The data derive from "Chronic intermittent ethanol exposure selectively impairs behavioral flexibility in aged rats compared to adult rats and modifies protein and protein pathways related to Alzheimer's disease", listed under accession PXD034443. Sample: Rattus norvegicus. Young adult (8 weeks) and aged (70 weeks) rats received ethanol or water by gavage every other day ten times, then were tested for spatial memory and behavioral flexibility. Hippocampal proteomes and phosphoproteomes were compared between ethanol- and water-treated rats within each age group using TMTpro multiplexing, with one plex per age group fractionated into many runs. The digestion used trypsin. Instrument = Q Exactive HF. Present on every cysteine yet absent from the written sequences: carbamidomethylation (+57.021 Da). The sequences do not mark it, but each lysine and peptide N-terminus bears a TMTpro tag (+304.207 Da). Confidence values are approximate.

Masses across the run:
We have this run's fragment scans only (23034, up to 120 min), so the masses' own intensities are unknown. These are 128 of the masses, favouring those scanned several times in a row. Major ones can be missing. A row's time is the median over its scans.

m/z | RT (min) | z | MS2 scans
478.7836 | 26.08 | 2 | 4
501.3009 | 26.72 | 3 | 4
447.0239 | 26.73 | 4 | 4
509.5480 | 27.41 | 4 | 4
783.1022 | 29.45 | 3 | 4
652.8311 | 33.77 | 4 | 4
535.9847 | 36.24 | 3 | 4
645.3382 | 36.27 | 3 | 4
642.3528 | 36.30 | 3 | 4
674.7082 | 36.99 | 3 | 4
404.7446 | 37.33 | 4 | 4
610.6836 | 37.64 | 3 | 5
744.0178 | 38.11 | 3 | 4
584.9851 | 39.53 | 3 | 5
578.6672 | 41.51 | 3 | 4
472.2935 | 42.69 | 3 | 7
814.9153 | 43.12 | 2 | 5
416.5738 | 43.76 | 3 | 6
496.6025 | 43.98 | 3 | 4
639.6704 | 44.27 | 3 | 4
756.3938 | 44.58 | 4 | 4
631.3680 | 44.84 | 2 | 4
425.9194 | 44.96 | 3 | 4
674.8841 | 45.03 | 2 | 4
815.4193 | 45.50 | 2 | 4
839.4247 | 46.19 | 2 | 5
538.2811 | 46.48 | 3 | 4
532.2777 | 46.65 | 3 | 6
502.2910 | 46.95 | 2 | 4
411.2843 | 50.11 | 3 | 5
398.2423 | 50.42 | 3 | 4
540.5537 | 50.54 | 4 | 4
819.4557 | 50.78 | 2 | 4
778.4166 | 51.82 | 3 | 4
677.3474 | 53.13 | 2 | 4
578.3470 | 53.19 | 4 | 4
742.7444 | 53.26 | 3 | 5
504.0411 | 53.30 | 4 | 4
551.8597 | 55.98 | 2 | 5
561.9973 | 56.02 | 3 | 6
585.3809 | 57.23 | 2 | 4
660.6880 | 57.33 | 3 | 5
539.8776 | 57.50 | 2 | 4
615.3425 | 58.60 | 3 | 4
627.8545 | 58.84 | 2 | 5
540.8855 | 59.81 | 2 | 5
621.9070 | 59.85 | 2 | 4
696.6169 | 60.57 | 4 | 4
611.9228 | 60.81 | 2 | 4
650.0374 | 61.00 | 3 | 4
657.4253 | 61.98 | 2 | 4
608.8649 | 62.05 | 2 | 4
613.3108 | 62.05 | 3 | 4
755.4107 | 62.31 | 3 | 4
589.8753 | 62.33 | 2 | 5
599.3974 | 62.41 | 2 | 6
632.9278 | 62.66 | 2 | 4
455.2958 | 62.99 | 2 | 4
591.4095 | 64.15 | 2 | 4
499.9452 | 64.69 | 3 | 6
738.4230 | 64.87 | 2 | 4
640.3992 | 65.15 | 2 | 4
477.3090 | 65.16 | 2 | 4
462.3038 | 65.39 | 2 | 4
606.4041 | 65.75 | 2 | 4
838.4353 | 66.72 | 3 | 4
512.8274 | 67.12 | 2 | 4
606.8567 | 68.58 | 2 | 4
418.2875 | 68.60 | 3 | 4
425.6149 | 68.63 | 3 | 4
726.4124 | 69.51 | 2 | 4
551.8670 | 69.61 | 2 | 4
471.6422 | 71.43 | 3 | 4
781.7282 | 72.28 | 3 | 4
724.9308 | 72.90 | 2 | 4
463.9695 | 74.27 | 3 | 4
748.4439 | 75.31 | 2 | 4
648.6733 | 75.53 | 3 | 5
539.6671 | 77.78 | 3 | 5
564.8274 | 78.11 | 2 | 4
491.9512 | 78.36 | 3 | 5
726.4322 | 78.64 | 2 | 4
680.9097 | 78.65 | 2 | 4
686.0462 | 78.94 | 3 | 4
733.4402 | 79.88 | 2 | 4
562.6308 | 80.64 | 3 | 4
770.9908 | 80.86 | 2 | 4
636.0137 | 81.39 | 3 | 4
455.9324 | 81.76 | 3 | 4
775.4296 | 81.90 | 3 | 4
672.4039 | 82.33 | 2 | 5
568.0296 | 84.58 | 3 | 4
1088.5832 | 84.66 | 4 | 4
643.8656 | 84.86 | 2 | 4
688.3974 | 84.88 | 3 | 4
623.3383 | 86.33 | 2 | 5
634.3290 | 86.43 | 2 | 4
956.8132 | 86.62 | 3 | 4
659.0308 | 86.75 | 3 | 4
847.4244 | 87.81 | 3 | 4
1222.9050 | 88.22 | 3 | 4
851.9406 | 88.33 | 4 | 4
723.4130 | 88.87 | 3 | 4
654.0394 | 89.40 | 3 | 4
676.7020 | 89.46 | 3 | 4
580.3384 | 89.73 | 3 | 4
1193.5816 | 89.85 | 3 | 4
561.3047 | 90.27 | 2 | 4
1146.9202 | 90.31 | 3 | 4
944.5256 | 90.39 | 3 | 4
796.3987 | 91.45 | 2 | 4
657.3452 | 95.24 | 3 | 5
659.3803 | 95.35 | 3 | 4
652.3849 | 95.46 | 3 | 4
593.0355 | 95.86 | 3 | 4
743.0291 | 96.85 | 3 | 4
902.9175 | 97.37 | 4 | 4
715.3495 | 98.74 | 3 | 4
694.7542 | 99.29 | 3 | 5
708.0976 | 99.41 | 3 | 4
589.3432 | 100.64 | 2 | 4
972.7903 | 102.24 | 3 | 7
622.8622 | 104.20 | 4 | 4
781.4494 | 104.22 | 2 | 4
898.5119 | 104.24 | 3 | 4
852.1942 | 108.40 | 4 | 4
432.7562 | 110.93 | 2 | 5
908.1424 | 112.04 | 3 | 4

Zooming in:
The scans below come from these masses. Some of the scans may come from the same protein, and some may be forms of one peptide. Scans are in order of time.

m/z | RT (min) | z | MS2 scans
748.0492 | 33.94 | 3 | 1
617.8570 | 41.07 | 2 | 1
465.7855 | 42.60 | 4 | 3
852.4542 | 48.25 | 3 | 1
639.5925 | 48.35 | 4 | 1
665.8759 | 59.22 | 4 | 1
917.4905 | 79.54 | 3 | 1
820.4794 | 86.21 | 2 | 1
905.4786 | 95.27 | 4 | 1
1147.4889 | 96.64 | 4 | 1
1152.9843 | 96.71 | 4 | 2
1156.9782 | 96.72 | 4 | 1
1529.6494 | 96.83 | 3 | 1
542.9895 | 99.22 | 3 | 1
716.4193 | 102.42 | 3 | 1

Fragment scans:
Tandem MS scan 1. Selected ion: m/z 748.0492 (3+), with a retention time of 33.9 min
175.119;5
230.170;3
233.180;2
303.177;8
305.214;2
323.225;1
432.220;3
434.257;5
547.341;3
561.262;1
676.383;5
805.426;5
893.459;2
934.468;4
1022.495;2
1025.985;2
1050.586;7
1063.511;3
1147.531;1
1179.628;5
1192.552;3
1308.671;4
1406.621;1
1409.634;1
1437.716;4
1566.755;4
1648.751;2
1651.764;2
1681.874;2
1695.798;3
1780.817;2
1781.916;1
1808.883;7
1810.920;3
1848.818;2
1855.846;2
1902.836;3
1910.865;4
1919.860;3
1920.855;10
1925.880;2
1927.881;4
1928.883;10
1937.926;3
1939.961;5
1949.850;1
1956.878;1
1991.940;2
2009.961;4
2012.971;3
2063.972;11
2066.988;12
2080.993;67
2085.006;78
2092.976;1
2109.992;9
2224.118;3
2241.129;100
Labelled peaks:
- y1+ +R, 175.119
- y2+ +Q, 303.177
- y3+ +E, 432.220
- y4+ +E, 561.262
- y6+ +GK, 1050.586
- y7+ +E, 1179.628
- y8+ +E, 1308.671
- y9+ +E, 1437.716
- y10+ +E, 1566.755
- y11+ +E, 1695.798
- y12+ +L, 1808.883
- b1+ +E, 434.257
- b2+ +L, 547.341
- b3+ +E, 676.383
- b4+ +E, 805.426
- b5+ +E, 934.468
- b6+ +E, 1063.511
- b7+ +E, 1192.552
- b9+ +GK, 1681.874
- b10+ +E, 1810.920
- b11+ +E, 1939.961
- cleaved tag, 305.214
Possible peptides:
- ELEEEEEGKEEQR	confident
From: Phosducin-like protein 3 (Pdcl3, Q4KLJ8)

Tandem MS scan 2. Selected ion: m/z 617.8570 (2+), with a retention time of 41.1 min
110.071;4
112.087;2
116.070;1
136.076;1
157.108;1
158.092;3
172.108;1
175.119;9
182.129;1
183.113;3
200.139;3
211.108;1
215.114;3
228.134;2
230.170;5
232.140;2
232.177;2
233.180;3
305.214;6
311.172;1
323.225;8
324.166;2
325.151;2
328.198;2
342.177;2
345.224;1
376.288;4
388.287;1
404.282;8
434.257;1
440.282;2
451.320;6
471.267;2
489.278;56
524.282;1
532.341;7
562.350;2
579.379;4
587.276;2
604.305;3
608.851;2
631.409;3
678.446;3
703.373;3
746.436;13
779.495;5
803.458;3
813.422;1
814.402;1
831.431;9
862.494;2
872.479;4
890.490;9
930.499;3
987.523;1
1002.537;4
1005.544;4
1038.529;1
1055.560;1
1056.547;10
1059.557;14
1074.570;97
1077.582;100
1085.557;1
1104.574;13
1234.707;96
Labelled peaks:
- y1+ +R, 175.119
- y2+ +G, 232.140
- y3+ +I, 345.224
- y5+ +GS, 489.278
- y6+ +D, 604.305
- y7+ +V, 703.373
- y8+ +Q, 831.431
- b1+ +V, 404.282
- b2+ +Q, 532.341
- b3+ +V, 631.409
- b4+ +D, 746.436
- b5+ +G, 803.458
- b6+ +S, 890.490
- y1-H2O+, 157.108
- y1-NH3+, 158.092
- y2-NH3+, 215.114
- y3-NH3+, 328.198
- y5-H2O+, 471.267
- y6-NH3+, 587.276
- y8-H2O+, 813.422
- y8-NH3+, 814.402
- b6-H2O+, 872.479
- a1+, 376.288
- a6+, 862.494
- precursor-H2O++, 608.851
- precursor+, 1234.707
- imm R-NH3, 112.087
- cleaved tag, 305.214
Possible peptides:
- VQVDGSIGR	confident
From: Adenylate cyclase type 9 (Adcy9, M0R5U4)

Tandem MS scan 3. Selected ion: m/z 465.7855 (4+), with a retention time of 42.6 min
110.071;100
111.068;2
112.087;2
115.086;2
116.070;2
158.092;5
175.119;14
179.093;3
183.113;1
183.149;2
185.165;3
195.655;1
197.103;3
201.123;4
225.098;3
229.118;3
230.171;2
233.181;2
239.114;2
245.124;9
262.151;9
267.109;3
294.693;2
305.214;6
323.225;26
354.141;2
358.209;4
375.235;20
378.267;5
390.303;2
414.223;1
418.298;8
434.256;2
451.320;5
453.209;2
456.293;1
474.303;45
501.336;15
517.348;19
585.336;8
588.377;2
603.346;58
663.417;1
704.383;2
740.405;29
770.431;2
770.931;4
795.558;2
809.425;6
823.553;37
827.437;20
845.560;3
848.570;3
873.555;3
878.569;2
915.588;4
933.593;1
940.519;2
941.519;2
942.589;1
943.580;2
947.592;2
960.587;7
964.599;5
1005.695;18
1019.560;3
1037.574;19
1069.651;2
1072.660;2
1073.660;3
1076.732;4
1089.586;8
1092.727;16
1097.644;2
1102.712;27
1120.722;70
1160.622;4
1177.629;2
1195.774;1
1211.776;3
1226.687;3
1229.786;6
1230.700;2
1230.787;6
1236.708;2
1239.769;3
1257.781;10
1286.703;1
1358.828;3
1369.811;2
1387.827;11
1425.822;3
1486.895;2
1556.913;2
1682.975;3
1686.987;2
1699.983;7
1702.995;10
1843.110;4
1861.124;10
Labelled peaks: none made
Possible peptides: no reliable match

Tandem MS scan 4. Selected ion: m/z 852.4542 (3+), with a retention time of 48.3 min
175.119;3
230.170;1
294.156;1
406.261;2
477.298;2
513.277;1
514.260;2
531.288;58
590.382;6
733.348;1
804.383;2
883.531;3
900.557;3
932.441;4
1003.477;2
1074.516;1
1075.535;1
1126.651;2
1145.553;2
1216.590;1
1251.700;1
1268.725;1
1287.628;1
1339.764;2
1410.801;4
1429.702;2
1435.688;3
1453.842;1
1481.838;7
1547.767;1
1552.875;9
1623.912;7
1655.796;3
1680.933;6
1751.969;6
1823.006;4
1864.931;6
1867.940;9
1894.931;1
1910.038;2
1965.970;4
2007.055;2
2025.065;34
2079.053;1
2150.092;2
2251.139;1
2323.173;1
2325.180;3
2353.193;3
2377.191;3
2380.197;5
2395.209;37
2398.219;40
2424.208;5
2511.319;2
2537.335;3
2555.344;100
Labelled peaks:
- y1+ +R, 175.119
- y5+, 531.288
- y7+ +SD, 733.348
- y8+ +A, 804.383
- y10+ +GA, 932.441
- y11+ +A, 1003.477
- y12+ +A, 1074.516
- y13+ +A, 1145.553
- y14+ +A, 1216.590
- y15+ +A, 1287.628
- y17+ +AA, 1429.702
- y19+ +PE, 1655.796
- y22+ +PGR, 1965.970
- y23+ +L, 2079.053
- y24+ +A, 2150.092
- b1+ +T, 406.261
- b2+ +A, 477.298
- b3+ +L, 590.382
- b6+ +PGR, 900.557
- b8+ +PE, 1126.651
- b10+ +AA, 1268.725
- b11+ +A, 1339.764
- b12+ +A, 1410.801
- b13+ +A, 1481.838
- b14+ +A, 1552.875
- b15+ +A, 1623.912
- b16+ +G, 1680.933
- b17+ +A, 1751.969
- b18+ +A, 1823.006
- b19+ +S, 1910.038
- b20+ +D, 2025.065
- y5-H2O+, 513.277
- y5-NH3+, 514.260
- b6-NH3+, 883.531
- b10-NH3+, 1251.700
- b20-H2O+, 2007.055
- a13+, 1453.842
- precursor+, 2555.344
Possible peptides:
- TALPGRPEAAAAAAAGAASDPATSR	confident
From: N-alpha-acetyltransferase 30 (Naa30, D3ZWS6)

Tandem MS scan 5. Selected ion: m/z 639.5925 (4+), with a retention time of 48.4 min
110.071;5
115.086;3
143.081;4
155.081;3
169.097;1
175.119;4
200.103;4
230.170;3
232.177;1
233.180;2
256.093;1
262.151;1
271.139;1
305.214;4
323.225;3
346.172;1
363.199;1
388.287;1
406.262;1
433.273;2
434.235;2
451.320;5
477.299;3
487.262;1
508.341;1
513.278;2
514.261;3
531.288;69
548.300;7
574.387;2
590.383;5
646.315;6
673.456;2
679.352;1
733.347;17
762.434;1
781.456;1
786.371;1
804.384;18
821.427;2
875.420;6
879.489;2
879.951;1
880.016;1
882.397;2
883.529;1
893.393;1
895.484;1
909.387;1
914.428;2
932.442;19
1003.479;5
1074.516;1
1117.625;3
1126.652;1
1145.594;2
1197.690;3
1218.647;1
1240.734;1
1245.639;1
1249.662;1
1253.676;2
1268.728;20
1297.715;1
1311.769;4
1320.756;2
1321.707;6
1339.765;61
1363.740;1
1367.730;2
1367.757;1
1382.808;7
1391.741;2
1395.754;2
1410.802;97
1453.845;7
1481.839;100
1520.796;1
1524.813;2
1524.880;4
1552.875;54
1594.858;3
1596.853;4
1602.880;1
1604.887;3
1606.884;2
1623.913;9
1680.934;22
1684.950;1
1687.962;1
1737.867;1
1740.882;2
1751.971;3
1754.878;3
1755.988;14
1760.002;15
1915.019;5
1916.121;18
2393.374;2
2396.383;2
The same neutral mass as scan 4, at another charge and at about the same time. Recurring here: scan 4's b17+, y1+, y5+, y7+, y8+, y10+, y11+ and y12+.
Labelled peaks:
- y1+ +R, 175.119
- y2+ +S, 262.151
- y3+ +T, 363.199
- y4+ +A, 434.235
- y5+ +P, 531.288
- y6+ +D, 646.315
- y7+ +S, 733.347
- y8+ +A, 804.384
- y9+ +A, 875.420
- y10+ +G, 932.442
- y11+ +A, 1003.479
- y12+ +A, 1074.516
- b1+ +T, 406.262
- b2+ +A, 477.299
- b3+ +L, 590.383
- b8+, 1126.652
- b9+ +A, 1197.690
- b10+ +A, 1268.728
- b11+ +A, 1339.765
- b12+ +A, 1410.802
- b13+ +A, 1481.839
- b14+ +A, 1552.875
- b15+ +A, 1623.913
- b16+ +G, 1680.934
- b17+ +A, 1751.971
- y3-NH3+, 346.172
- y5-H2O+, 513.278
- y5-NH3+, 514.261
- y8-H2O+, 786.371
- y10-H2O+, 914.428
- b6-NH3+, 883.529
- b15-NH3+, 1606.884
- a10+, 1240.734
- a11+, 1311.769
- a12+, 1382.808
- a13+, 1453.845
- a14+, 1524.880
- internal AA-CO, 115.086
- internal AA, 143.081
- internal PG, 155.081
- internal PA, 169.097
- internal AAG, 200.103
- internal AAAG, 271.139
- cleaved tag, 305.214
Possible peptides:
- TALPGRPEAAAAAAAGAASDPATSR	confident
From: N-alpha-acetyltransferase 30 (Naa30, D3ZWS6)

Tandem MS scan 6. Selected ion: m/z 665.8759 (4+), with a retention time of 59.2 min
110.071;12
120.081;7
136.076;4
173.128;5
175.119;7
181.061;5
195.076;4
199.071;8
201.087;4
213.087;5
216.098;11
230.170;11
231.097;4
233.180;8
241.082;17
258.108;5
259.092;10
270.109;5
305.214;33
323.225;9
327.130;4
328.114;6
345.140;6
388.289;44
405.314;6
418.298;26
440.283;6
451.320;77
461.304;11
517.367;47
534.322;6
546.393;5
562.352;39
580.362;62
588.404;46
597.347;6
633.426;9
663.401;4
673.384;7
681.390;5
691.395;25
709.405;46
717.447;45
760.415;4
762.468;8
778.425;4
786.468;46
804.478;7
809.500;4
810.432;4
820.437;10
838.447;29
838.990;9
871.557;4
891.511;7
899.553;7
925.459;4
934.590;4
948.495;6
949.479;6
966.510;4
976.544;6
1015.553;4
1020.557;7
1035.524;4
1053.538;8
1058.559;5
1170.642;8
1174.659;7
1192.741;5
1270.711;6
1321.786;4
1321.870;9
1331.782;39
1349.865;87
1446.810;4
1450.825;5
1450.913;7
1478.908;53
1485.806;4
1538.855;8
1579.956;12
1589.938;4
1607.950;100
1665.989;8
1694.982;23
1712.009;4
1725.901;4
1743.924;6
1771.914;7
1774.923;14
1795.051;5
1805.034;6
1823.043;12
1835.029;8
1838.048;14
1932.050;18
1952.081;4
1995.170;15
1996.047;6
Labelled peaks:
- y1+ +K, 451.320
- y2+ +E, 580.362
- y3+ +E, 709.405
- y4+ +E, 838.447
- y5+ +Q, 966.510
- y6+ +S, 1053.538
- y9+ +KEE, 1743.924
- b1+ +L, 418.298
- b2+ +V, 517.367
- b3+ +A, 588.404
- b4+ +E, 717.447
- b5+ +S, 804.478
- b7+ +LK, 1349.865
- b8+ +E, 1478.908
- b9+ +E, 1607.950
- b10+ +S, 1694.982
- b11+ +Q, 1823.043
- b12+ +E, 1952.081
- b12++, 976.544
- y2-H2O+, 562.352
- y3-H2O+, 691.395
- y4-H2O+, 820.437
- y5-H2O+, 948.495
- y5-NH3+, 949.479
- y6-H2O+, 1035.524
- y9-H2O+, 1725.901
- b5-H2O+, 786.468
- b6-H2O+, 899.553
- b9-H2O+, 1589.938
- b10-H2O++, 838.990
- b11-H2O+, 1805.034
- a7+, 1321.870
- a8+, 1450.913
- a9+, 1579.956
- a11+, 1795.051
- internal AE, 201.087
- internal SQ, 216.098
- internal EE-CO, 231.097
- internal EE-H2O, 241.082
- internal QE, 258.108
- internal EE, 259.092
- internal ESQ-H2O, 327.130
- internal ESQ, 345.140
- internal LK, 546.393
- internal SLK, 633.426
- internal ESLK, 762.468
- internal KEES, 778.425
- cleaved tag, 305.214
Possible peptides:
- LVAESLKEESQEEEK	confident
From: Anoctamin (Ano10, A0ABK0LE79)

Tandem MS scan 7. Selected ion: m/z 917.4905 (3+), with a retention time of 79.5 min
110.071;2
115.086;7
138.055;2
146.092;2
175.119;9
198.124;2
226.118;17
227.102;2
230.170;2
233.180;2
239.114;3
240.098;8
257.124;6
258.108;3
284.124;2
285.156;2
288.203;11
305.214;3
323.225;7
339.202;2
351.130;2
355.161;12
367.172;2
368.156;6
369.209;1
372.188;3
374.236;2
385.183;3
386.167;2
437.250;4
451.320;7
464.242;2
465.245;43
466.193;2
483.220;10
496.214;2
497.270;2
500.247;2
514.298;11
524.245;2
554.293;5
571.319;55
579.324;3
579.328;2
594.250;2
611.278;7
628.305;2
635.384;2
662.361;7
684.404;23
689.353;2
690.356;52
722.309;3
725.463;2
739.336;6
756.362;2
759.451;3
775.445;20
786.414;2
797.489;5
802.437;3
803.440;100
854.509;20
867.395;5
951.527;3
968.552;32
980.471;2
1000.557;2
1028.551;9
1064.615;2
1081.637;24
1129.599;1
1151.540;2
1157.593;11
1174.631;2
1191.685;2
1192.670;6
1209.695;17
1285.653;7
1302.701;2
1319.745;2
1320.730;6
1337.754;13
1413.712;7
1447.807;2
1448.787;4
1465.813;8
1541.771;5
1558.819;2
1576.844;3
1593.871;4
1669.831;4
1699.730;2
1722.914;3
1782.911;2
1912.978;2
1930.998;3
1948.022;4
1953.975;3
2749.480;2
Labelled peaks:
- y1+ +R, 175.119
- y2+ +L, 288.203
- y4+ +PE, 514.298
- y5+ +G, 571.319
- y6+ +I, 684.404
- y7+ +L, 797.489
- y8+ +G, 854.509
- y9+ +N, 968.552
- y10+ +L, 1081.637
- y11+ +Q, 1209.695
- y12+ +Q, 1337.754
- y13+ +Q, 1465.813
- y14+ +Q, 1593.871
- y15+ +E, 1722.914
- y17+ +PQ, 1948.022
- b1+ +C, 465.245
- b3+ +PQ, 690.356
- b4+ +L, 803.440
- b6+ +PQ, 1028.551
- b7+ +E, 1157.593
- b8+ +Q, 1285.653
- b9+ +Q, 1413.712
- b10+ +Q, 1541.771
- b11+ +Q, 1669.831
- b12+ +L, 1782.911
- b14+ +NG, 1953.975
- y4-NH3+, 497.270
- y5-NH3+, 554.293
- y9-NH3+, 951.527
- y10-NH3+, 1064.615
- y11-H2O+, 1191.685
- y11-NH3+, 1192.670
- y12-H2O+, 1319.745
- y12-NH3+, 1320.730
- y13-H2O+, 1447.807
- y13-NH3+, 1448.787
- y14-NH3+, 1576.844
- y17-NH3+, 1930.998
- b4-NH3+, 786.414
- a1+, 437.250
- a3+, 662.361
- a4+, 775.445
- a6+, 1000.557
- a7+, 1129.599
- internal PQ-CO, 198.124
- internal PQ, 226.118
- internal PE, 227.102
- internal QE-H2O, 240.098
- internal QQ, 257.124
- internal QE, 258.108
- internal GPE, 284.124
- internal LNG, 285.156
- internal PQL, 339.202
- internal PQE, 355.161
- internal QEQ-H2O, 368.156
- internal QQQ, 385.183
- internal QEQ, 386.167
- internal PQEQ, 483.220
- internal PQEQQ, 611.278
- internal PQEQQQ, 739.336
- cleaved tag, 305.214
Possible peptides:
- CPQLPQEQQQQLNGLIGPELR	confident
From: N-alpha-acetyltransferase 30 (Naa30, D3ZWS6)

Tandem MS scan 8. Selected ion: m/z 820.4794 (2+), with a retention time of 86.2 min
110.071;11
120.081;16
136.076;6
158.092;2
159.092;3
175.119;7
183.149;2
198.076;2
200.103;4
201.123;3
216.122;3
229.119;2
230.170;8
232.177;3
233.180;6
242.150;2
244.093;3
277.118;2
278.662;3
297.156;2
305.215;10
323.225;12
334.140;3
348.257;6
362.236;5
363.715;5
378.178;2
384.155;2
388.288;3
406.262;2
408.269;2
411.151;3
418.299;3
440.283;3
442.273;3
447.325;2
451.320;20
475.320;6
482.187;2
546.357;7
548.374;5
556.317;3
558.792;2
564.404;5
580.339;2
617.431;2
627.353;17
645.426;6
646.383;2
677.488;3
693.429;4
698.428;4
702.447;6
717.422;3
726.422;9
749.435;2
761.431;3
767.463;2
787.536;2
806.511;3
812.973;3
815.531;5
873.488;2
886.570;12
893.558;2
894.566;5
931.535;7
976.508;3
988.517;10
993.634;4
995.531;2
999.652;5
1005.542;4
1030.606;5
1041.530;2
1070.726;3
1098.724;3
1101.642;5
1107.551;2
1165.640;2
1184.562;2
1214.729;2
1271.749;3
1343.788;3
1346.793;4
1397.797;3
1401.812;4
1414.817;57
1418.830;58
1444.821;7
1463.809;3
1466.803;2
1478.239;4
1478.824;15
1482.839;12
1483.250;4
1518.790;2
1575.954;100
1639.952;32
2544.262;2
Labelled peaks:
- y1+ +R, 175.119
- y9+, 995.531
- y11+ +AV, 1165.640
- b1+ +G, 362.236
- b2+ +L, 475.320
- b3+ +A, 546.357
- b4+ +V, 645.426
- b5+ +G, 702.447
- b6+ +I, 815.531
- b7+ +A, 886.570
- b8+ +L, 999.652
- b9+ +V, 1098.724
- y1-NH3+, 158.092
- y3-NH3+, 378.178
- y7-CH4SO+, 761.431
- y9-CH4SO+, 931.535
- y10-CH4SO+, 1030.606
- y11-CH4SO+, 1101.642
- y12-CH4SO+, 1214.729
- a2+, 447.325
- a4+, 617.431
- a6+, 787.536
- a9+, 1070.726
- precursor+, 1639.952
- imm Y, 136.076
- cleaved tag, 305.215
Possible peptides:
- GLAVGIALVM[Oxidation]YGR	fairly confident
From: 26S proteasome non-ATPase regulatory subunit 1 (Psmd1, O88761)

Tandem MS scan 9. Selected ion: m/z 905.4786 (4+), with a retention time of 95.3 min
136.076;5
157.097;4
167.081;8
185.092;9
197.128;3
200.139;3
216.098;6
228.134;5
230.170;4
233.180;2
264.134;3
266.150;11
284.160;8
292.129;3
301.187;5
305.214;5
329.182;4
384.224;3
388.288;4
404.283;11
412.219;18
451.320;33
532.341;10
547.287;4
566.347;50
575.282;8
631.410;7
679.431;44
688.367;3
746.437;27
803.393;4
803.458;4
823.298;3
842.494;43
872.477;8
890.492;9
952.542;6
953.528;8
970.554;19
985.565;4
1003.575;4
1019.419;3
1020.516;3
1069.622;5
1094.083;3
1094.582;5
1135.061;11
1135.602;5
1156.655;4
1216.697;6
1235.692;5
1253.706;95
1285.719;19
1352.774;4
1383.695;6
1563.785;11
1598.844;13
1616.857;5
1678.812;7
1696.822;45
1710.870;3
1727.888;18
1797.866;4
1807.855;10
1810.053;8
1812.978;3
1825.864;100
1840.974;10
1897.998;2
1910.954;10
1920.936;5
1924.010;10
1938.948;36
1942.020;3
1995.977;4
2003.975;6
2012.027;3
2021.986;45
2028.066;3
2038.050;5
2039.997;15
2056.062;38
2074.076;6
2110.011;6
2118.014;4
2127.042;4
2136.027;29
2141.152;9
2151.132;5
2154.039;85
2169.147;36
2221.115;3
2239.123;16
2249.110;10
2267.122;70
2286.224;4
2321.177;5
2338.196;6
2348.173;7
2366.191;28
Compared with scan 2, the neutral mass is about 2384.19 Da heavier. Shared peaks include that scan's b1+, b2+, b3+, b4+, b5+ and b6+.
Labelled peaks:
- y1+ +K, 451.320
- y2+ +D, 566.347
- y3+ +L, 679.431
- y4+ +Y, 842.494
- y5+ +Q, 970.554
- y6+ +V, 1069.622
- y7+ +S, 1156.655
- y8+ +P, 1253.706
- y9+ +V, 1352.774
- b1+ +V, 404.283
- b2+ +Q, 532.341
- b3+ +V, 631.410
- b4+ +D, 746.437
- b5+ +G, 803.458
- b6+ +S, 890.492
- b7+ +I, 1003.575
- b9+ +GR, 1216.697
- b10+ +S[Phospho], 1383.695
- b13+ +PTD, 1696.822
- b14+ +E, 1825.864
- b15+ +I, 1938.948
- b16+ +T, 2039.997
- b17+ +N, 2154.039
- b18+ +L, 2267.122
- b19+ +V, 2366.191
- y5-H2O+, 952.542
- y5-NH3+, 953.528
- y8-H2O+, 1235.692
- b6-H2O+, 872.477
- b7-H2O+, 985.565
- b10-H3PO4+, 1285.719
- b12-H2O+, 1563.785
- b13-H3PO4+, 1598.844
- b13-H2O+, 1678.812
- b14-H3PO4+, 1727.888
- b14-H2O+, 1807.855
- b15-H3PO4+, 1840.974
- b15-H2O+, 1920.936
- b16-H3PO4+, 1942.020
- b16-H2O+, 2021.986
- b17-H3PO4+, 2056.062
- b17-H2O+, 2136.027
- b18-H3PO4+, 2169.147
- b18-H2O+, 2249.110
- b19-H2O+, 2348.173
- a14+, 1797.866
- a15+, 1910.954
- a18+, 2239.123
- a19+, 2338.196
- internal PS-CO, 157.097
- internal PS-H2O, 167.081
- internal PS, 185.092
- internal VP, 197.128
- internal QV-CO, 200.139
- internal TN, 216.098
- internal QV, 228.134
- internal QY-CO, 264.134
- internal VPS-H2O, 266.150
- internal VPS, 284.160
- internal QY, 292.129
- internal ITN, 329.182
- internal PSVQ, 412.219
- internal PSVQY, 575.282
- internal PSVQYL, 688.367
- imm Y, 136.076
- cleaved tag, 305.214
Possible peptides:
- VQVDGSIGRS[Phospho]PTDEITNLVPSVQYLDK	confident
From: Adenylate cyclase type 9 (Adcy9, M0R5U4)

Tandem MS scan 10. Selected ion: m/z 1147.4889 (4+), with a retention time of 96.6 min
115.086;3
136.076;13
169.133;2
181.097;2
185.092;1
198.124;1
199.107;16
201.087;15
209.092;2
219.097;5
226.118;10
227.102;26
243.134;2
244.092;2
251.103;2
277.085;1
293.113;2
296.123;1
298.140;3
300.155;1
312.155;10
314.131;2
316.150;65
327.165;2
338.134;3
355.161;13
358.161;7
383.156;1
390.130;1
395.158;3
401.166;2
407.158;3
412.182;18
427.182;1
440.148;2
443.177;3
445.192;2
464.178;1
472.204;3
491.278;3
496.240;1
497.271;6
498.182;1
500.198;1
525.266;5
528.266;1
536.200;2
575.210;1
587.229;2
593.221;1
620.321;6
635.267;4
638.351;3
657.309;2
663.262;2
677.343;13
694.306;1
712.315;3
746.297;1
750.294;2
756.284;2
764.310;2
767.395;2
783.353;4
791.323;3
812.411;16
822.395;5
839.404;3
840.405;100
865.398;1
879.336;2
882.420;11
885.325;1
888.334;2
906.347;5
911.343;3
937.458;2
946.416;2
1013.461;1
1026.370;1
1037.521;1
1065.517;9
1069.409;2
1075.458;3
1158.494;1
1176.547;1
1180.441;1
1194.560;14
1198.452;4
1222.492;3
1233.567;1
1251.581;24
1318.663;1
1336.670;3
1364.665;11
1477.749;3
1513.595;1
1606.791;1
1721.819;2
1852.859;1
Labelled peaks:
- y2+ +EA, 219.097
- y3+ +P, 316.150
- y4+ +E, 445.192
- y13+, 1513.595
- b2+ +GE, 491.278
- b3+ +E, 620.321
- b4+ +G, 677.343
- b5+ +Y, 840.405
- b6+ +P, 937.458
- b7+ +Q, 1065.517
- b8+ +E, 1194.560
- b9+ +G, 1251.581
- b10+ +I, 1364.665
- b11+ +L, 1477.749
- b12+ +E, 1606.791
- b13+ +D, 1721.819
- b14+ +M, 1852.859
- y2-H2O+, 201.087
- y3-H2O+, 298.140
- y4-H2O+, 427.182
- b5-H2O+, 822.395
- b8-H2O+, 1176.547
- b9-H2O+, 1233.567
- a5+, 812.411
- a7+, 1037.521
- a10+, 1336.670
- internal PS, 185.092
- internal PQ-CO, 198.124
- internal EP-CO, 199.107
- internal EP-H2O, 209.092
- internal PQ, 226.118
- internal EP, 227.102
- internal LE, 243.134
- internal QD, 244.092
- internal EM[Oxidation], 277.085
- internal YE, 293.113
- internal EGI, 300.155
- internal PVD, 312.155
- internal PQE, 355.161
- internal LED, 358.161
- internal PSSE, 401.166
- internal YQD, 407.158
- internal PQEG, 412.182
- internal YEM[Oxidation], 440.148
- internal PSEE, 443.177
- internal GYQD, 464.178
- internal PSSEA, 472.204
- internal PVDPS, 496.240
- internal PSEEG, 500.198
- internal PQEGI, 525.266
- internal QDYE, 536.200
- internal PSSEAY, 635.267
- internal PQEGIL, 638.351
- internal PSEEGY, 663.262
- imm Y, 136.076
Possible peptides:
- GEEGYPQEGILEDMPVDPSSEAYEM[Oxidation]PSEEGYQDYEPEA	leaning
- GEEGYPQEGILEDM[Oxidation]PVDPSSEAYEMPSEEGYQDYEPEA	doubtful
From: Alpha-synuclein (Snca, P37377)

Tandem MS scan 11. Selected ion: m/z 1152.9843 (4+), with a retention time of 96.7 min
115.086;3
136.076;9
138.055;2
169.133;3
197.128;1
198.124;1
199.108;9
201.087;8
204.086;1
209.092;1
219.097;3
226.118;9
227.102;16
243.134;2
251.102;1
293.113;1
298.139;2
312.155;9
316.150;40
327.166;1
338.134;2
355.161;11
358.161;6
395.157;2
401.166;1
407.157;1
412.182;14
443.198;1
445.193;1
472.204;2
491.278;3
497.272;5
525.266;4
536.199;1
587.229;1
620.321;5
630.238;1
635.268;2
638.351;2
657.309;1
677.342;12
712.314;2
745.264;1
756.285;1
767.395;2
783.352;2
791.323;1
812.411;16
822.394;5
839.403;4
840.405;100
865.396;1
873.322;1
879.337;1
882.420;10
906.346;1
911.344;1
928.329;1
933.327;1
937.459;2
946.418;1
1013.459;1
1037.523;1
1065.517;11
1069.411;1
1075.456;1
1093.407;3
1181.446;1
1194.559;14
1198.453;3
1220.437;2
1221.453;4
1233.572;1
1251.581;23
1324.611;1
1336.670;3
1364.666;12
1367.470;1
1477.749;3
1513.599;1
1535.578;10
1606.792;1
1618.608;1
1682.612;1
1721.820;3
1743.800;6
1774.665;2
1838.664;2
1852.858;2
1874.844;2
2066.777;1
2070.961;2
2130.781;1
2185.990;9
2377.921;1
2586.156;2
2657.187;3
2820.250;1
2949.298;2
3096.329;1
Labelled peaks:
- y2+ +EA, 219.097
- y3+ +P, 316.150
- y4+ +E, 445.193
- y13+, 1513.599
- b2+ +GE, 491.278
- b3+ +E, 620.321
- b4+ +G, 677.342
- b5+ +Y, 840.405
- b6+ +P, 937.459
- b7+ +Q, 1065.517
- b8+ +E, 1194.559
- b9+ +G, 1251.581
- b10+ +I, 1364.666
- b11+ +L, 1477.749
- b12+ +E, 1606.792
- b13+ +D[Cation:Na], 1743.800
- b14+ +M, 1874.844
- b16+ +PV, 2070.961
- b17+ +D, 2185.990
- b21+, 2586.156
- b22+ +A, 2657.187
- b23+ +Y, 2820.250
- b24+ +E, 2949.298
- b25+ +M[Oxidation], 3096.329
- y2-H2O+, 201.087
- y3-H2O+, 298.139
- b5-H2O+, 822.394
- b9-H2O+, 1233.572
- a5+, 812.411
- a7+, 1037.523
- a10+, 1336.670
- internal PV-CO, 169.133
- internal PV, 197.128
- internal PQ-CO, 198.124
- internal EP-CO, 199.108
- internal EP-H2O, 209.092
- internal PQ, 226.118
- internal EP, 227.102
- internal LE, 243.134
- internal YE, 293.113
- internal PVD, 312.155
- internal PQE, 355.161
- internal PSSE, 401.166
- internal YQD, 407.157
- internal PQEG, 412.182
- internal MPVD, 443.198
- internal PSSEA, 472.204
- internal PQEGI, 525.266
- internal QDYE, 536.199
- internal PSSEAY, 635.268
- internal PQEGIL, 638.351
- imm Y, 136.076
Possible peptides:
- GEEGYPQEGILEDMPVDPSSEAYEM[Oxidation]PSEEGYQDYEPEA with a sodium ion in place of a proton (+21.982 Da); the site is not settled	fairly confident
From: Alpha-synuclein (Snca, P37377)

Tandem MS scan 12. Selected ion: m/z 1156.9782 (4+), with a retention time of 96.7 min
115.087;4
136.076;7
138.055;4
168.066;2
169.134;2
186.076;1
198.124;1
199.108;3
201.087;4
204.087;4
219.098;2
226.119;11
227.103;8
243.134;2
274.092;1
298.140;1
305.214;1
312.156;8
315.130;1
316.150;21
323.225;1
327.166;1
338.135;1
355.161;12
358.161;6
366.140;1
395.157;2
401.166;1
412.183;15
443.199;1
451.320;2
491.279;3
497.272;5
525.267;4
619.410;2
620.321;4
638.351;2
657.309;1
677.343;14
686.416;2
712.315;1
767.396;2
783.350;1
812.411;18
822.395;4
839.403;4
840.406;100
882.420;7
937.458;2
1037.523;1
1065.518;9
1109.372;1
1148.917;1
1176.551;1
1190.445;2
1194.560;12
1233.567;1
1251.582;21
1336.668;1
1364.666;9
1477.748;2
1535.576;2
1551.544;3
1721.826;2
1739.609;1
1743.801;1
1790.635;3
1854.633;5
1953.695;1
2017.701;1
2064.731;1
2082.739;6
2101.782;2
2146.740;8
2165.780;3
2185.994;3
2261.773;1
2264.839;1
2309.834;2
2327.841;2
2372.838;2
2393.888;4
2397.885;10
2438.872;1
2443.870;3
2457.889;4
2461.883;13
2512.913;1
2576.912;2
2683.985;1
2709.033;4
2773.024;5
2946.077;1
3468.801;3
Labelled peaks:
- y2+ +EA, 219.098
- y3+ +P, 316.150
- y13+, 1551.544
- y21+, 2461.883
- y22+ +D, 2576.912
- y24+ +PV, 2773.024
- b2+ +GE, 491.279
- b3+ +E, 620.321
- b4+ +G, 677.343
- b5+ +Y, 840.406
- b6+ +P, 937.458
- b7+ +Q, 1065.518
- b8+ +E, 1194.560
- b9+ +G, 1251.582
- b10+ +I, 1364.666
- b11+ +L, 1477.748
- b13+ +ED, 1721.826
- y2-H2O+, 201.087
- y3-H2O+, 298.140
- y21-CH4SO+, 2397.885
- y21-H2O+, 2443.870
- y22-CH4SO+, 2512.913
- y24-CH4SO+, 2709.033
- b5-H2O+, 822.395
- b8-H2O+, 1176.551
- b9-H2O+, 1233.567
- a5+, 812.411
- a7+, 1037.523
- a10+, 1336.668
- internal PQ-CO, 198.124
- internal EP-CO, 199.108
- internal PQ, 226.119
- internal EP, 227.103
- internal LE, 243.134
- internal PVD, 312.156
- internal QEG, 315.130
- internal PQE, 355.161
- internal LED, 358.161
- internal PSSE, 401.166
- internal PQEG, 412.183
- internal DMPV, 443.199
- internal PQEGI, 525.267
- internal PQEGIL, 638.351
- imm Y, 136.076
- cleaved tag, 305.214
Possible peptides:
- GEEGYPQEGILEDMPVDPSSEAYEM[Oxidation]PSEEGYQDYEPEA with a potassium ion in place of a proton (+37.956 Da) (unlocalised)	doubtful
- GEEGYPQEGILEDM[Oxidation]PVDPSSEAYEMPSEEGYQDYEPEA, carrying a potassium ion in place of a proton (+37.956 Da) at an undetermined site	doubtful
From: Alpha-synuclein (Snca, P37377), if the peptide is right

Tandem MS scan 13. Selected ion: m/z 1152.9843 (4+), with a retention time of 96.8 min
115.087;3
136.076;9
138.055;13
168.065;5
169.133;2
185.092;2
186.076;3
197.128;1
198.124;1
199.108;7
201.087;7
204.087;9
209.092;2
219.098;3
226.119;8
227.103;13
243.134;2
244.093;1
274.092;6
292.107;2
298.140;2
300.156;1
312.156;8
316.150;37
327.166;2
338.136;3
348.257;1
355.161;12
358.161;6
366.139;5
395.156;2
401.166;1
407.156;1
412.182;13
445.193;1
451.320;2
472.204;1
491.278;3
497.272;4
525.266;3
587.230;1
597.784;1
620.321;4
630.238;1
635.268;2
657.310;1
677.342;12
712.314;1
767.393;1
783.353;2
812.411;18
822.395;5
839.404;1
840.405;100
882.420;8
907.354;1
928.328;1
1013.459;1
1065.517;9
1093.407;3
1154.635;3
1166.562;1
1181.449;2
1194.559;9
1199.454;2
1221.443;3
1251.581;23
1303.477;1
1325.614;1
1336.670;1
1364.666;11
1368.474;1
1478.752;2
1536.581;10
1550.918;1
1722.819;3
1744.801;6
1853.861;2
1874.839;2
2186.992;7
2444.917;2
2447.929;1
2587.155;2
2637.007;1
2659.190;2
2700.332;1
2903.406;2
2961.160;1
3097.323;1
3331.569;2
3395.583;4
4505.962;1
Labelled peaks:
- y2+ +EA, 219.098
- y3+ +P, 316.150
- y4+ +E, 445.193
- y9+, 1093.407
- b2+ +GE, 491.278
- b3+ +E, 620.321
- b4+ +G, 677.342
- b5+ +Y, 840.405
- b7+ +PQ, 1065.517
- b8+ +E, 1194.559
- b9+ +G, 1251.581
- b10+ +I, 1364.666
- y2-H2O+, 201.087
- y3-H2O+, 298.140
- b5-H2O+, 822.395
- a5+, 812.411
- a8+, 1166.562
- a10+, 1336.670
- internal PV-CO, 169.133
- internal PS, 185.092
- internal PV, 197.128
- internal PQ-CO, 198.124
- internal EP-CO, 199.108
- internal EP-H2O, 209.092
- internal PQ, 226.119
- internal EP, 227.103
- internal LE, 243.134
- internal EGI, 300.156
- internal PVD, 312.156
- internal PQE, 355.161
- internal LED, 358.161
- internal PSSE, 401.166
- internal PQEG, 412.182
- internal PSSEA, 472.204
- internal PQEGI, 525.266
- internal PSSEAY, 635.268
- imm Y, 136.076
Possible peptides:
- GEEGYPQEGILEDM[Oxidation]PVDPSSEAYEMPSEEGYQDYEPEA + a sodium ion in place of a proton (+21.982 Da) (site open)	doubtful
- GEEGYPQEGILEDMPVDPSSEAYEM[Oxidation]PSEEGYQDYEPEA plus a sodium ion in place of a proton (+21.982 Da), site not determined	doubtful
From: Alpha-synuclein (Snca, P37377), if the peptide is right

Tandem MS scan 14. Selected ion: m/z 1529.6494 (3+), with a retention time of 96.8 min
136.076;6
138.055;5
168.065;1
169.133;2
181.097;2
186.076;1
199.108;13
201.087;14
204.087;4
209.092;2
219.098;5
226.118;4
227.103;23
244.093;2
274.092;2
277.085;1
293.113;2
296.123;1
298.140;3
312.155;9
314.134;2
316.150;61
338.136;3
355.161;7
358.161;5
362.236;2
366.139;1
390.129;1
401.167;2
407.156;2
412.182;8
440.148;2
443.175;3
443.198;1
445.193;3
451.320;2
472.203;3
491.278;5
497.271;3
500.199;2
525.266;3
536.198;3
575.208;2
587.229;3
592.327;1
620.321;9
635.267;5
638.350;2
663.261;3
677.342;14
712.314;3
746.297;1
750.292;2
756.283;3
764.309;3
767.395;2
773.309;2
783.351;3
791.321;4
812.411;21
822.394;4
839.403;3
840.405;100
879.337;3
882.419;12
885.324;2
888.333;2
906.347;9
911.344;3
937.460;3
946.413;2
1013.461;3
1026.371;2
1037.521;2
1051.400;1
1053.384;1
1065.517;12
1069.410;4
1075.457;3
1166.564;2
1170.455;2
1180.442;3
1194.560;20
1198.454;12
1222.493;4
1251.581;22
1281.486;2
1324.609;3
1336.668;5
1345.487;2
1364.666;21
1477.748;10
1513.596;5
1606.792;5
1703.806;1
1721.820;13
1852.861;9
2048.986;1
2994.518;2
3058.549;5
Against scan 11, the neutral mass is about 21.98 Da lighter. Recurring here: that scan's b9+, b10+, b11+, b12+, y2+, y3+, y4+ and y13+. Moved by the same mass: that scan's b13+ to 1721.820, b14+ to 1852.861, b16+ to 2048.986.
Labelled peaks:
- y2+ +EA, 219.098
- y3+ +P, 316.150
- y4+ +E, 445.193
- y13+, 1513.596
- b1+ +G, 362.236
- b2+ +E, 491.278
- b3+ +E, 620.321
- b4+ +G, 677.342
- b5+ +Y, 840.405
- b6+ +P, 937.460
- b7+ +Q, 1065.517
- b8+ +E, 1194.560
- b9+ +G, 1251.581
- b10+ +I, 1364.666
- b11+ +L, 1477.748
- b12+ +E, 1606.792
- b13+ +D, 1721.820
- b14+ +M, 1852.861
- b16+ +PV, 2048.986
- y2-H2O+, 201.087
- y3-H2O+, 298.140
- b5-H2O+, 822.394
- b13-H2O+, 1703.806
- a3+, 592.327
- a5+, 812.411
- a7+, 1037.521
- a8+, 1166.564
- a10+, 1336.668
- internal EP-CO, 199.108
- internal EP-H2O, 209.092
- internal PQ, 226.118
- internal EP, 227.103
- internal QD, 244.093
- internal EM[Oxidation], 277.085
- internal YE, 293.113
- internal PSE-H2O, 296.123
- internal PVD, 312.155
- internal PSE, 314.134
- internal PQE, 355.161
- internal LED, 358.161
- internal PSSE, 401.167
- internal YQD, 407.156
- internal PQEG, 412.182
- internal YEM[Oxidation], 440.148
- internal PSEE, 443.175
- internal DMPV, 443.198
- internal PSSEA, 472.203
- internal PSEEG, 500.199
- internal PQEGI, 525.266
- internal QDYE, 536.198
- internal PSSEAY, 635.267
- internal PQEGIL, 638.350
- internal PSEEGY, 663.261
- imm Y, 136.076
Possible peptides:
- GEEGYPQEGILEDMPVDPSSEAYEM[Oxidation]PSEEGYQDYEPEA	confident
From: Alpha-synuclein (Snca, P37377)

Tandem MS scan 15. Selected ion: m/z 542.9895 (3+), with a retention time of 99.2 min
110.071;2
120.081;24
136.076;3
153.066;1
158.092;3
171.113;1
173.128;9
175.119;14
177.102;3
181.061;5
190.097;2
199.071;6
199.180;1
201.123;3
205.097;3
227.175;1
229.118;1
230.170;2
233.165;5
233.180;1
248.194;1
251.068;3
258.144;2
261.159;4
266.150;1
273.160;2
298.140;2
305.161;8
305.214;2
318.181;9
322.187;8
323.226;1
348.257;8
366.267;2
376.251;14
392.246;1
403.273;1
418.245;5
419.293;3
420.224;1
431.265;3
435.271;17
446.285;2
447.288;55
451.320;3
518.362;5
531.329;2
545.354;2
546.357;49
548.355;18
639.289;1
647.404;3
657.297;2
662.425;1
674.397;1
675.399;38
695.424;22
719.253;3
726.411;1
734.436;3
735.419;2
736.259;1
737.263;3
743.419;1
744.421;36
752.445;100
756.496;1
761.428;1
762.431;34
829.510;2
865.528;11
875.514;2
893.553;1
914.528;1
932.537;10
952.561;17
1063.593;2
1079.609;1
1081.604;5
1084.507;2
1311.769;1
Labelled peaks:
- y1+ +R, 175.119
- y2+ +F, 322.187
- y3+ +L, 435.271
- y4+ +I, 548.355
- y5+ +F, 695.424
- y6+ +G, 752.445
- y7+ +L, 865.528
- y8+ +S, 952.561
- y9+ +E, 1081.604
- b1+ +A, 376.251
- b2+ +A, 447.288
- b3+ +V, 546.357
- b4+ +E, 675.399
- b5+ +S, 762.431
- b6+ +L, 875.514
- b7+ +G, 932.537
- b8+ +F, 1079.609
- y1-NH3+, 158.092
- y2-NH3+, 305.161
- y3-NH3+, 418.245
- y4-NH3+, 531.329
- y6-NH3+, 735.419
- y9-H2O+, 1063.593
- b5-H2O+, 744.421
- b7-H2O+, 914.528
- a1+, 348.257
- a2+, 419.293
- a3+, 518.362
- a4+, 647.404
- a5+, 734.436
- internal AV, 171.113
- internal SL-CO, 173.128
- internal GF-CO, 177.102
- internal IL-CO, 199.180
- internal SL, 201.123
- internal GF, 205.097
- internal IL, 227.175
- internal VE, 229.118
- internal FI-CO, 233.165
- internal SLG, 258.144
- internal FI, 261.159
- internal LGF, 318.181
- internal LGFI, 431.265
- imm F, 120.081
- cleaved tag, 305.214
Possible peptides:
- AAVESLGFILFR	confident
From: 26S proteasome non-ATPase regulatory subunit 1 (Psmd1, O88761)

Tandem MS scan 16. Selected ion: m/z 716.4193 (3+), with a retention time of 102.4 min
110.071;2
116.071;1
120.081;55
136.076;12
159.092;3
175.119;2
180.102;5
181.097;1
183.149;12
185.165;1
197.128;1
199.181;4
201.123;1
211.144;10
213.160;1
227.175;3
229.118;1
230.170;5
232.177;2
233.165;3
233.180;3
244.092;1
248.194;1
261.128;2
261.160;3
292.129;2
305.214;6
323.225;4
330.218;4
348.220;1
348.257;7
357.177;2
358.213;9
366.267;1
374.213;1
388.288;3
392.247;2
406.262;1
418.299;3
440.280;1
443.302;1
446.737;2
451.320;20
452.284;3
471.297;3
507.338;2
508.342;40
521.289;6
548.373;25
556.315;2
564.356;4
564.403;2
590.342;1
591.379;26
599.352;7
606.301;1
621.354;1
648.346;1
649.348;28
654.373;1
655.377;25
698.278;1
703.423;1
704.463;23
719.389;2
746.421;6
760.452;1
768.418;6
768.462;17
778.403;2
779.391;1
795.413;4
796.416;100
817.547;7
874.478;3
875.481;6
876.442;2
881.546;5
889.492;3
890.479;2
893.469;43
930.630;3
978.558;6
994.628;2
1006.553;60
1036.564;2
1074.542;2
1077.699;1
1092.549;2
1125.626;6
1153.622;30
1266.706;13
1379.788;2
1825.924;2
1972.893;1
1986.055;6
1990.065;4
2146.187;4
Labelled peaks:
- y1+ +K, 451.320
- y2+ +G, 508.342
- y3+ +M[Oxidation], 655.377
- y4+ +I, 768.462
- y5+ +I, 881.546
- y6+ +L, 994.628
- b1+ +T, 406.262
- b2+ +D, 521.289
- b3+ +Q, 649.348
- b4+ +F, 796.416
- b5+ +P, 893.469
- b6+ +L, 1006.553
- b7+ +F, 1153.622
- b8+ +L, 1266.706
- b9+ +I, 1379.788
- y3-CH4SO+, 591.379
- y4-CH4SO+, 704.463
- y5-CH4SO+, 817.547
- y6-CH4SO+, 930.630
- y7-CH4SO+, 1077.699
- b4-H2O+, 778.403
- b4-NH3+, 779.391
- b5-NH3+, 876.442
- a3+, 621.354
- a4+, 768.418
- a6+, 978.558
- a7+, 1125.626
- internal PL-CO, 183.149
- internal LI-CO, 199.181
- internal PL, 211.144
- internal LI, 227.175
- internal LF-CO, 233.165
- internal DQ, 244.092
- internal IM[Oxidation], 261.128
- internal LF, 261.160
- internal FPL, 358.213
- internal IIM[Oxidation], 374.213
- internal PLFL, 471.297
- imm F, 120.081
- cleaved tag, 305.214
Possible peptides:
- TDQFPLFLIIM[Oxidation]GK	confident
From: FAS-associated factor 1 (Faf1, Q924K2)

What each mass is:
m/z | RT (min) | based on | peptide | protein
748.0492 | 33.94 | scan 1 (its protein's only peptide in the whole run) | ELEEEEEGKEEQR | Pdcl3 (rests on one peptide)
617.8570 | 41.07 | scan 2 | VQVDGSIGR | Adcy9
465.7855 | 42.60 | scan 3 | not assigned | -
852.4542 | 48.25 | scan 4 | TALPGRPEAAAAAAAGAASDPATSR | Naa30
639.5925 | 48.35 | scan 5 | TALPGRPEAAAAAAAGAASDPATSR | Naa30
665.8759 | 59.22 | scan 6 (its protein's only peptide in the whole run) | LVAESLKEESQEEEK | Ano10 (rests on one peptide)
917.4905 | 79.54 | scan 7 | CPQLPQEQQQQLNGLIGPELR | Naa30
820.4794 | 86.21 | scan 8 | GLAVGIALVM[Oxidation]YGR | Psmd1
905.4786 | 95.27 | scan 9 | VQVDGSIGRS[Phospho]PTDEITNLVPSVQYLDK | Adcy9
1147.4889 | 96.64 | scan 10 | GEEGYPQEGILEDMPVDPSSEAYEM[Oxidation]PSEEGYQDYEPEA (site uncertain) | Snca
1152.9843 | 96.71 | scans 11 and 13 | GEEGYPQEGILEDMPVDPSSEAYEM[Oxidation]PSEEGYQDYEPEA, carrying a sodium ion in place of a proton (+21.982 Da) at an undetermined site | Snca
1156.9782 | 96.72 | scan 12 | GEEGYPQEGILEDMPVDPSSEAYEM[Oxidation]PSEEGYQDYEPEA with a potassium ion in place of a proton (+37.956 Da) (unlocalised) (only a guess) | Snca, if the peptide is right
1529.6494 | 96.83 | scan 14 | GEEGYPQEGILEDMPVDPSSEAYEM[Oxidation]PSEEGYQDYEPEA | Snca
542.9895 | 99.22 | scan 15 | AAVESLGFILFR | Psmd1
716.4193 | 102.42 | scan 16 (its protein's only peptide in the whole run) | TDQFPLFLIIM[Oxidation]GK | Faf1 (rests on one peptide)

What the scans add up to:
- Scans 2 and 9: 2 peptides of Adenylate cyclase type 9 (Adcy9, M0R5U4). These scans cover residues 1284-1310 of its 1373 residues.
- Scans 4, 5 and 7: 2 peptides of N-alpha-acetyltransferase 30 (Naa30, D3ZWS6). These scans cover residues 83-103 and 154-178 of its 373 residues.
- Scans 8 and 15: 2 peptides of 26S proteasome non-ATPase regulatory subunit 1 (Psmd1, O88761). These scans cover residues 547-559 and 617-628 of its 953 residues.